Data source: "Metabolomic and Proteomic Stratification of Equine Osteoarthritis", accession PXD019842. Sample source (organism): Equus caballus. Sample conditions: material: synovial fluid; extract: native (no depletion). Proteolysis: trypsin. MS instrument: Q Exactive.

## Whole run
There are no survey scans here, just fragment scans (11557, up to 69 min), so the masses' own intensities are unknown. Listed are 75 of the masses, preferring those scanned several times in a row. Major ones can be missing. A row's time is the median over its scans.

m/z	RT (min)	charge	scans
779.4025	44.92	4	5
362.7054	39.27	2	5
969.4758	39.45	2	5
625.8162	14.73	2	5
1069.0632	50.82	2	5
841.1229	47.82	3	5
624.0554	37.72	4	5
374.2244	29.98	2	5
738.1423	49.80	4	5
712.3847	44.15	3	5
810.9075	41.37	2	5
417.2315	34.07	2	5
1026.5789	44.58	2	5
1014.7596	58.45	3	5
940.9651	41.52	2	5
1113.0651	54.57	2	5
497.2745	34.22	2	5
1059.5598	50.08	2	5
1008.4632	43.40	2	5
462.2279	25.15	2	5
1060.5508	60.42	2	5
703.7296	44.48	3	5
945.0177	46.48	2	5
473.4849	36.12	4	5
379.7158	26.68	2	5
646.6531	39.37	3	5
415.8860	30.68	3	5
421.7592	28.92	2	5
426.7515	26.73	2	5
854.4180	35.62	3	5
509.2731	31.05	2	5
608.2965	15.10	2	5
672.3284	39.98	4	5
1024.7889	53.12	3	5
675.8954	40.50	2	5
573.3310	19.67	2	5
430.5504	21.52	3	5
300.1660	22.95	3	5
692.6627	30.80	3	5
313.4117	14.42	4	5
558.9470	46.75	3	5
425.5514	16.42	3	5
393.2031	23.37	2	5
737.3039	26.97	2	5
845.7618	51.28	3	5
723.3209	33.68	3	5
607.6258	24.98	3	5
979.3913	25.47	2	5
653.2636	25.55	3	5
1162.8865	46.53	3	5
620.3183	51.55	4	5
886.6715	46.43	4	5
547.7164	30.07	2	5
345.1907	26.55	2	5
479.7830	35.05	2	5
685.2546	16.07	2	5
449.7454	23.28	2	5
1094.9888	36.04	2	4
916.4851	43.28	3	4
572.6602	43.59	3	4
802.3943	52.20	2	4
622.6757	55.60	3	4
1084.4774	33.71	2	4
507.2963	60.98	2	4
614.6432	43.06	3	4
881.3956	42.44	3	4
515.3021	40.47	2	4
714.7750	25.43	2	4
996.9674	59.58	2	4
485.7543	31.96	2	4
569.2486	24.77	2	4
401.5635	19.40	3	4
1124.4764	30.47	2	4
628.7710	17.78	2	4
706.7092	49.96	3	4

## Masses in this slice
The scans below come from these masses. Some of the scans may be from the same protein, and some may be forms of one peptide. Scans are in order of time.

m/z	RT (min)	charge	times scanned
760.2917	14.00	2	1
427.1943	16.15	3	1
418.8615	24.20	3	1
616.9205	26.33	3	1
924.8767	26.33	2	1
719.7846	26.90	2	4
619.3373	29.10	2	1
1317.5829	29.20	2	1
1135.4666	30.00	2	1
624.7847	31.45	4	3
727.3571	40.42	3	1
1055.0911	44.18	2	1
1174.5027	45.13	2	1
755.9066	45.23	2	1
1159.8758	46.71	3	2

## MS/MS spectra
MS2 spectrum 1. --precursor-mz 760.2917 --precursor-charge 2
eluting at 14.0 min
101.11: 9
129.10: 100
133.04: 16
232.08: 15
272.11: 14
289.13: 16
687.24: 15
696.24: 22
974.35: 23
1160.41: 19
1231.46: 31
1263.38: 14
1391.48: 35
Annotation: 101.11 is a1 | 129.10 is y1-18 | 133.04 is C(cam) immonium | 232.08 is int C[Carbamidomethyl]A | 272.11 is b2-17 | 289.13 is b2 | 687.24 is y5 | 696.24 is y12^2 | 974.35 is y8 | 1160.41 is y10 | 1231.46 is y11 | 1391.48 is y12
Sequences that fit:
#1 KC[Carbamidomethyl]AADESAENC[Carbamidomethyl]DK plus a sodium ion in place of a proton (+21.982 Da), site not determined	40%

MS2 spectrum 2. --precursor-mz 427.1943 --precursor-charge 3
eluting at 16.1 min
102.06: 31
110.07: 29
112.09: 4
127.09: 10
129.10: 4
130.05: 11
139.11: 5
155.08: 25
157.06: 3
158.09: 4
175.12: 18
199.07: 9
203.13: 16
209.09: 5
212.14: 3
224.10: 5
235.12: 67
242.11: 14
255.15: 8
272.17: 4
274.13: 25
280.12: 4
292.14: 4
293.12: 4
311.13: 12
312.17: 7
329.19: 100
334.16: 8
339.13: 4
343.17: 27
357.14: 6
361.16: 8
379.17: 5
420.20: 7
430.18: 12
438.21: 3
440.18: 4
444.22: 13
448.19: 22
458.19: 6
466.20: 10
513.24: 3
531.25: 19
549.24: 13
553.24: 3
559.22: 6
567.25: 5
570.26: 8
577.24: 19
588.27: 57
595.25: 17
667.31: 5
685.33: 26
Annotation: 102.06 is E immonium | 110.07 is H immonium | 112.09 is R-17 immonium | 127.09 is int PG-28 | 155.08 is int PG | 158.09 is y1-17 | 175.12 is y1 | 224.10 is int PGS-18 | 235.12 is b2 | 242.11 is int PGS | 255.15 is y2-17 | 272.17 is y2 | 274.13 is b3-18 | 292.14 is b3 | 312.17 is y3-17 | 329.19 is y3 | 334.16 is y7-18^2 | 343.17 is y7^2 | 357.14 is int PGSD | 361.16 is b4-18 | 379.17 is b4 | 438.21 is a5 | 444.22 is y4 | 448.19 is b5-18 | 458.19 is int PGSSE | 466.20 is b5 | 513.24 is y5-18 | 531.25 is y5 | 567.25 is a6 | 570.26 is y6-18 | 577.24 is b6-18 | 588.27 is y6 | 595.25 is b6 | 667.31 is y7-18 | 685.33 is y7
Sequences that fit:
#1 HPGSSEPGSDGPR	99%

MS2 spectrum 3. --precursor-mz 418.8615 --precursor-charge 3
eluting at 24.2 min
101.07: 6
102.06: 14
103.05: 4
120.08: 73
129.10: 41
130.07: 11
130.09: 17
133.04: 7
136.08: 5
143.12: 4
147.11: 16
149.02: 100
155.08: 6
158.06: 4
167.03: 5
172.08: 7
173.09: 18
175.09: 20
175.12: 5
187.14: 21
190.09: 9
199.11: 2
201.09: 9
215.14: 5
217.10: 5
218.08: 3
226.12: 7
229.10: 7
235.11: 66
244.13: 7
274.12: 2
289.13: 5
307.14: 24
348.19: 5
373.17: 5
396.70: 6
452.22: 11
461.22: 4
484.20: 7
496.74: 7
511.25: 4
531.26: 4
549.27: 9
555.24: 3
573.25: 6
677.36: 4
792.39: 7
Annotation: 102.06 is E immonium | 120.08 is F immonium | 129.10 is y1-18 | 130.09 is y1-17 | 133.04 is C(cam) immonium | 147.11 is y1 | 173.09 is int AE-28 | 201.09 is int AE | 235.11 is a2 | 244.13 is int DK | 274.12 is int IC[Carbamidomethyl] | 289.13 is y2-18 | 307.14 is y2 | 373.17 is int EDK | 396.70 is y6^2 | 452.22 is y7-18^2 | 461.22 is y7^2 | 496.74 is y8^2 | 531.26 is y4-18 | 549.27 is y4 | 677.36 is y5 | 792.39 is y6
Sequences that fit:
#1 DFAEDKEIC[Carbamidomethyl]K	99%

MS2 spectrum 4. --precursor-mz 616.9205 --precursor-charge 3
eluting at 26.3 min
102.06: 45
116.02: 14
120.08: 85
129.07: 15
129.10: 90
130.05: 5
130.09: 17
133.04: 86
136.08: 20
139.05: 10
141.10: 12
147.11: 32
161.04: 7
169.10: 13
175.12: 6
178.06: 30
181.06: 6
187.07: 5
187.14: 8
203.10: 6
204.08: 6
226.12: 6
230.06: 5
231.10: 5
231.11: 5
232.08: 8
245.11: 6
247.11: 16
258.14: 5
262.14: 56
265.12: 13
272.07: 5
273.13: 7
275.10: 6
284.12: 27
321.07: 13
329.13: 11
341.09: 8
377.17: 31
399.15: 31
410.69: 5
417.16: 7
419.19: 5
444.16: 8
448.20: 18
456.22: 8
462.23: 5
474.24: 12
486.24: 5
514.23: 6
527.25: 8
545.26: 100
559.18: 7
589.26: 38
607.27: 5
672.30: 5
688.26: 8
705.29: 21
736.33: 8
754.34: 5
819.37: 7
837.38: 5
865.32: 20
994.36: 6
Annotation: 102.06 is a1 | 120.08 is F immonium | 129.10 is y1-18 | 130.09 is y1-17 | 133.04 is C(cam) immonium | 136.08 is Y immonium | 141.10 is int PA-28 | 147.11 is y1 | 169.10 is int PA | 187.07 is int AD | 203.10 is int TE-28 | 231.10 is int TE | 245.11 is y2-17 | 262.14 is y2 | 265.12 is a2 | 273.13 is y5^2 | 275.10 is b2-18 | 284.12 is int PAD | 321.07 is int C[Carbamidomethyl]C[Carbamidomethyl] | 329.13 is int C[Carbamidomethyl]PA | 377.17 is y3 | 399.15 is int PADD | 419.19 is b7-18^2 | 444.16 is int C[Carbamidomethyl]PAD | 448.20 is y4 | 462.23 is int KADF | 474.24 is b4-18 | 527.25 is y5-18 | 545.26 is y5 | 589.26 is b5-18 | 607.27 is b5 | 688.26 is y6-17 | 705.29 is y6 | 736.33 is b6-18 | 754.34 is b6 | 837.38 is b7-18 | 865.32 is y7 | 994.36 is y8
Sequences that fit:
#1 EYKADFTEC[Carbamidomethyl]C[Carbamidomethyl]PADDK	99%

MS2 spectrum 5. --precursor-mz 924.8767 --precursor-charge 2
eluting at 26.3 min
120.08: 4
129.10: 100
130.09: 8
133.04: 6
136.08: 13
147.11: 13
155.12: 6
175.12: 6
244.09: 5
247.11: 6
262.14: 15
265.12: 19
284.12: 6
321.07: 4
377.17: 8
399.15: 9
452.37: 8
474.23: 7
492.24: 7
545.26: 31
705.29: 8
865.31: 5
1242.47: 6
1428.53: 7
Same neutral mass as scan 4, at another charge and at about the same time. Recurring here: that scan's y1, y2, y3, y5, y6 and y7.
Annotation: 120.08 is F immonium | 129.10 is y1-18 | 130.09 is y1-17 | 133.04 is C(cam) immonium | 136.08 is Y immonium | 147.11 is y1 | 262.14 is y2 | 265.12 is a2 | 284.12 is int PAD | 321.07 is int C[Carbamidomethyl]C[Carbamidomethyl] | 377.17 is y3 | 399.15 is int PADD | 474.23 is b4-18 | 492.24 is b4 | 545.26 is y5 | 705.29 is y6 | 865.31 is y7 | 1242.47 is y10 | 1428.53 is y12
Sequences that fit:
#1 EYKADFTEC[Carbamidomethyl]C[Carbamidomethyl]PADDK	99%

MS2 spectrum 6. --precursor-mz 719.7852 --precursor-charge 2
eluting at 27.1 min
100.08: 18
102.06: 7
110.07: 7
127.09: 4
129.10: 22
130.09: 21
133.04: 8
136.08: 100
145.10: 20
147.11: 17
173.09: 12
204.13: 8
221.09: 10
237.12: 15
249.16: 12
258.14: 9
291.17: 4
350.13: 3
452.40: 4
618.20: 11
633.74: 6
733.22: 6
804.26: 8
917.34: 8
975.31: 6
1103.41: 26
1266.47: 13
Annotation: 102.06 is E immonium | 129.10 is y1-18 | 130.09 is y1-17 | 133.04 is C(cam) immonium | 136.08 is Y immonium | 145.10 is a2 | 147.11 is y1 | 173.09 is b2 | 221.09 is int YG | 350.13 is int YGE | 618.20 is y4 | 633.74 is y10^2 | 733.22 is y5 | 804.26 is y6 | 917.34 is y7 | 1103.41 is y9 | 1266.47 is y10
Sequences that fit:
#1 ATYGELADC[Carbamidomethyl]C[Carbamidomethyl]EK + a sodium ion in place of a proton (+21.982 Da) (site open)	90%

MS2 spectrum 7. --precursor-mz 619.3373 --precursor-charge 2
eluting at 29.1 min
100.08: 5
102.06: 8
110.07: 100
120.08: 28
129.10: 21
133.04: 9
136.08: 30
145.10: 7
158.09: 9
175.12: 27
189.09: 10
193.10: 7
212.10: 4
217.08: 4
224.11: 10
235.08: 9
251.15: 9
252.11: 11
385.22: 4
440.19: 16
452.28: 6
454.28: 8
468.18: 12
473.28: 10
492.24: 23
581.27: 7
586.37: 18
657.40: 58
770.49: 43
Annotation: 102.06 is E immonium | 110.07 is H immonium | 158.09 is y1-17 | 175.12 is y1 | 189.09 is a2 | 217.08 is b2 | 224.11 is int NH-28 | 251.15 is int HL | 252.11 is int NH | 385.22 is y3-17 | 440.19 is a4 | 454.28 is y8^2 | 468.18 is b4 | 473.28 is y4 | 581.27 is b5 | 586.37 is y5 | 657.40 is y6 | 770.49 is y7
Sequences that fit:
#1 SENHLALALNR	99%

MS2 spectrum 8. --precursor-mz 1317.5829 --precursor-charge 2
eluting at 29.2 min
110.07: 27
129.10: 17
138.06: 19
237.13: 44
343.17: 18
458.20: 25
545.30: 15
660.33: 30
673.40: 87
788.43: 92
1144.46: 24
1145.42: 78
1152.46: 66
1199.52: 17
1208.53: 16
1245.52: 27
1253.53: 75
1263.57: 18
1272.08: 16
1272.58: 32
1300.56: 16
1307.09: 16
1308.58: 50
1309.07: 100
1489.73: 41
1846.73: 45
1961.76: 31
Annotation: 110.07 is H immonium | 129.10 is y1-18 | 237.13 is b2 | 343.17 is int DRA | 458.20 is int ADDR | 673.40 is y6 | 788.43 is y7 | 1145.42 is b9 | 1152.46 is b19^2 | 1263.57 is y11 | 1308.58 is p-18^2 | 1309.07 is p-17^2 | 1489.73 is y13 | 1846.73 is b15 | 1961.76 is b16
Sequences that fit:
#1 VHKEC[Carbamidomethyl]C[Carbamidomethyl]HGDLLEC[Carbamidomethyl]ADDRADLAK + a sodium ion in place of a proton (+21.982 Da) (site open)	40%

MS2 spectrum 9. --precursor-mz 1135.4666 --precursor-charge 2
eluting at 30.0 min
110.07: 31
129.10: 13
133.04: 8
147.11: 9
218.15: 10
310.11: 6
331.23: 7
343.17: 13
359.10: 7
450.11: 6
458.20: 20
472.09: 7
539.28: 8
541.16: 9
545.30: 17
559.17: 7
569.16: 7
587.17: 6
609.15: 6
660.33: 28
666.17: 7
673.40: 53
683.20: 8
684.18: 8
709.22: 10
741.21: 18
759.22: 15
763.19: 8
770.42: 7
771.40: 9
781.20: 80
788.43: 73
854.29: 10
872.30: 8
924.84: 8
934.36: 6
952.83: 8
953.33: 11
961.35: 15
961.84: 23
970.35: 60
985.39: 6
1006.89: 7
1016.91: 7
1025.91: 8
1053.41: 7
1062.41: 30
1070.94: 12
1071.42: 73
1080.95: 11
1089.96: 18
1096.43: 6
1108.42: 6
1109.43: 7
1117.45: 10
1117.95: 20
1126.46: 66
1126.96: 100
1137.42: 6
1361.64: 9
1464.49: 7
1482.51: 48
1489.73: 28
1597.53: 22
Annotation: 110.07 is H immonium | 129.10 is y1-18 | 133.04 is C(cam) immonium | 147.11 is y1 | 218.15 is y2 | 310.11 is int HGD | 331.23 is y3 | 343.17 is int DRA | 458.20 is int ADDR | 472.09 is b3 | 609.15 is b4 | 666.17 is b5 | 673.40 is y6 | 763.19 is b6-18 | 770.42 is y7-18 | 771.40 is y7-17 | 781.20 is b6 | 788.43 is y7 | 961.35 is b16-18^2 | 961.84 is b16-17^2 | 970.35 is b16^2 | 1053.41 is b18-18^2 | 1062.41 is b18^2 | 1126.46 is p-18^2 | 1126.96 is p-17^2 | 1464.49 is b12-18 | 1482.51 is b12 | 1489.73 is y13 | 1597.53 is b13
Sequences that fit:
#1 EC[Carbamidomethyl]C[Carbamidomethyl]HGDLLEC[Carbamidomethyl]ADDRADLAK and a sodium ion in place of a proton (+21.982 Da), position not fixed by the fragments	90%

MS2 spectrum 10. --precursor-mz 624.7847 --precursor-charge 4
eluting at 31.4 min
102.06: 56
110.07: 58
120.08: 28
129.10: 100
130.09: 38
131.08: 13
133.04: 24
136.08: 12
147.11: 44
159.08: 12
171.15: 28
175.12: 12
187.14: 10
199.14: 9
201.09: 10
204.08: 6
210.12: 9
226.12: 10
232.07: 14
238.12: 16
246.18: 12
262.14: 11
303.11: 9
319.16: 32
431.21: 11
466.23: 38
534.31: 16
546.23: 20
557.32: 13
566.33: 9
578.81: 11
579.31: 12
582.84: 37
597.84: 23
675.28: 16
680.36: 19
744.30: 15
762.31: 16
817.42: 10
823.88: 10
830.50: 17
Annotation: 102.06 is E immonium | 110.07 is H immonium | 120.08 is F immonium | 129.10 is y1-18 | 130.09 is y1-17 | 131.08 is int SA-28 | 133.04 is C(cam) immonium | 147.11 is y1 | 159.08 is int SA | 201.09 is int AE | 204.08 is int C[Carbamidomethyl]A-28 | 232.07 is int C[Carbamidomethyl]A | 262.14 is y2 | 303.11 is int C[Carbamidomethyl]AA | 319.16 is y3 | 431.21 is b4 | 466.23 is y4 | 546.23 is b5 | 579.31 is y5 | 675.28 is b6 | 680.36 is y6 | 744.30 is b7-18 | 762.31 is b7 | 817.42 is y7 | 823.88 is y14-17^2
Sequences that fit:
#1 KC[Carbamidomethyl]AADESAENC[Carbamidomethyl]DKSLHTLFGDK	99%

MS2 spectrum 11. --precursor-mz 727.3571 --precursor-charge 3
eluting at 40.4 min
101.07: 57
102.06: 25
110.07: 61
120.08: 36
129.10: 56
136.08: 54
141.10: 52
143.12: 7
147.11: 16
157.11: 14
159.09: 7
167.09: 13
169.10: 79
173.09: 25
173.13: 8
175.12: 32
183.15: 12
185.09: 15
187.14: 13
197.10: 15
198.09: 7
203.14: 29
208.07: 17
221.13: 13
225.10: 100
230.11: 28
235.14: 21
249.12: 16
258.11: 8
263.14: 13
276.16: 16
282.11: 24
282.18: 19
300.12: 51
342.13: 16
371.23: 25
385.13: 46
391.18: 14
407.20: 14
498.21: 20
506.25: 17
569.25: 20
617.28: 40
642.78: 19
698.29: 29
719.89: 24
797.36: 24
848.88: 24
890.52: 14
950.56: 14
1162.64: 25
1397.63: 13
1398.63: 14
Annotation: 102.06 is E immonium | 110.07 is H immonium | 197.10 is a2 | 203.14 is y2 | 225.10 is b2 | 282.11 is int PSD-18 | 282.18 is int LPA | 300.12 is int PSD | 371.23 is y4 | 385.13 is b3 | 498.21 is b4 | 569.25 is b5 | 642.78 is b11^2 | 698.29 is b6 | 797.36 is b7 | 848.88 is b15^2 | 1397.63 is b12 | 1398.63 is b12 iso1
Sequences that fit:
#1 SHC[Carbamidomethyl]IAEVKEDDLPSDLPALA	99%

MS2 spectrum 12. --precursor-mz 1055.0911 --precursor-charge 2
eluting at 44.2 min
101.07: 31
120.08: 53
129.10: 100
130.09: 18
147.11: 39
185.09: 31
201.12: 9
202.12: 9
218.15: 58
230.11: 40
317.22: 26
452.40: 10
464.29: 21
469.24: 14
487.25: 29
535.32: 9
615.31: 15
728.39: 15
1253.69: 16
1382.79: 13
Annotation: 101.07 is a1 | 120.08 is F immonium | 129.10 is y1-18 | 130.09 is y1-17 | 147.11 is y1 | 201.12 is y2-17 | 202.12 is a2 | 218.15 is y2 | 230.11 is b2 | 317.22 is y3 | 464.29 is y4 | 469.24 is b4-18 | 487.25 is b4 | 535.32 is y5 | 615.31 is b5 | 728.39 is b6 | 1253.69 is y12
Sequences that fit:
#1 [Carbamidomethyl]-ATKEQLKTVLGNFSAFVAK	70%

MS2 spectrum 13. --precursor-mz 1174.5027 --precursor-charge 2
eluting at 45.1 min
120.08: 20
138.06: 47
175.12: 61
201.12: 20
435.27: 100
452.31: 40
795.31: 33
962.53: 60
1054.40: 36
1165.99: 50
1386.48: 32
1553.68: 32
Annotation: 120.08 is F immonium | 175.12 is y1 | 435.27 is y3 | 795.31 is b7 | 962.53 is y8 | 1054.40 is b10 | 1165.99 is p-17^2 | 1386.48 is b13 | 1553.68 is y14
Sequences that fit:
#1 EVVNSEDGSDC[Carbamidomethyl]GDAVELDLFR with a sodium ion in place of a proton (+21.982 Da); the site is not settled	40%

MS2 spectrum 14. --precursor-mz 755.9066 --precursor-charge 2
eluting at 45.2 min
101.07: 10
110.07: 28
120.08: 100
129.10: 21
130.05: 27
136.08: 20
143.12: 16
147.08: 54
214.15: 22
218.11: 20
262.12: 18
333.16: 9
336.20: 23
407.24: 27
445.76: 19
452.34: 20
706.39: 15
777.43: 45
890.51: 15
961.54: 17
Annotation: 101.07 is Q immonium | 110.07 is H immonium | 120.08 is F immonium | 130.05 is y1-17 | 147.08 is y1 | 218.11 is y2 | 262.12 is int FN | 333.16 is int AFN | 336.20 is b3 | 407.24 is b4 | 445.76 is b9^2 | 706.39 is b7 | 777.43 is b8 | 890.51 is b9 | 961.54 is b10
Sequences that fit:
#1 VVHAVEAALAAFNAQ	99%

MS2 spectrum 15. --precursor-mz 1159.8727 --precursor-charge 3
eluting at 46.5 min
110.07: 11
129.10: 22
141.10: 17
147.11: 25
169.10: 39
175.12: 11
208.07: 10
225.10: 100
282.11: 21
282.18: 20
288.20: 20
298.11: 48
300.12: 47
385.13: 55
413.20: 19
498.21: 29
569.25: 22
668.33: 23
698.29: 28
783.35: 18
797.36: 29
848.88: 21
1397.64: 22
Annotation: 110.07 is H immonium | 129.10 is y1-18 | 141.10 is int PA-28 | 147.11 is y1 | 169.10 is int PA | 225.10 is b2 | 282.11 is int PSD-18 | 282.18 is int LPA | 298.11 is y2 | 300.12 is int PSD | 385.13 is b3 | 413.20 is int DLPS | 498.21 is b4 | 569.25 is b5 | 668.33 is y5 | 698.29 is b6 | 783.35 is y6 | 797.36 is b7 | 848.88 is b15^2 | 1397.64 is b12
Sequences that fit:
#1 SHC[Carbamidomethyl]IAEVKEDDLPSDLPALAADFAEDKEIC[Trioxidation]K	40%

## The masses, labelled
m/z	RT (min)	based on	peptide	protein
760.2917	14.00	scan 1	KC[Carbamidomethyl]AADESAENC[Carbamidomethyl]DK and a sodium ion in place of a proton (+21.982 Da), position not fixed by the fragments (only a guess)	ALB, if the peptide is right
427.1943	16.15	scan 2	HPGSSEPGSDGPR	FGA
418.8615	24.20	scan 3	DFAEDKEIC[Carbamidomethyl]K	ALB
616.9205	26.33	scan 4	EYKADFTEC[Carbamidomethyl]C[Carbamidomethyl]PADDK	ALB
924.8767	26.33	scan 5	EYKADFTEC[Carbamidomethyl]C[Carbamidomethyl]PADDK	ALB
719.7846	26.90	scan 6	ATYGELADC[Carbamidomethyl]C[Carbamidomethyl]EK and a sodium ion in place of a proton (+21.982 Da), position not fixed by the fragments	ALB
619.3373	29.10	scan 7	SENHLALALNR	ALB
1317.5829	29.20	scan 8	VHKEC[Carbamidomethyl]C[Carbamidomethyl]HGDLLEC[Carbamidomethyl]ADDRADLAK, carrying a sodium ion in place of a proton (+21.982 Da) at an undetermined site (only a guess)	ALB, if the peptide is right
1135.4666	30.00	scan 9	EC[Carbamidomethyl]C[Carbamidomethyl]HGDLLEC[Carbamidomethyl]ADDRADLAK with a sodium ion in place of a proton (+21.982 Da) (unlocalised)	ALB
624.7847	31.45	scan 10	KC[Carbamidomethyl]AADESAENC[Carbamidomethyl]DKSLHTLFGDK	ALB
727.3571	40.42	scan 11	SHC[Carbamidomethyl]IAEVKEDDLPSDLPALA	ALB
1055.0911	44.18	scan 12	[Carbamidomethyl]-ATKEQLKTVLGNFSAFVAK (uncertain)	ALB, if the peptide is right
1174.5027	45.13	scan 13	EVVNSEDGSDC[Carbamidomethyl]GDAVELDLFR + a sodium ion in place of a proton (+21.982 Da) (site open) (only a guess)	FGA, if the peptide is right
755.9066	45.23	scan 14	VVHAVEAALAAFNAQ	AHSG
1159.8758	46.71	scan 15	SHC[Carbamidomethyl]IAEVKEDDLPSDLPALAADFAEDKEIC[Trioxidation]K (only a guess)	ALB, if the peptide is right

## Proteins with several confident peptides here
- Scans 3, 4, 5, 6, 7, 9, 10 and 11: 7 peptides of Albumin (ALB, P35747). These scans cover residues 76-97, 106-117, 183-197, 267-285, 310-329, 331-340 and 472-482 of its 607 residues. Scans 1, 8, 12 and 15 may belong here too.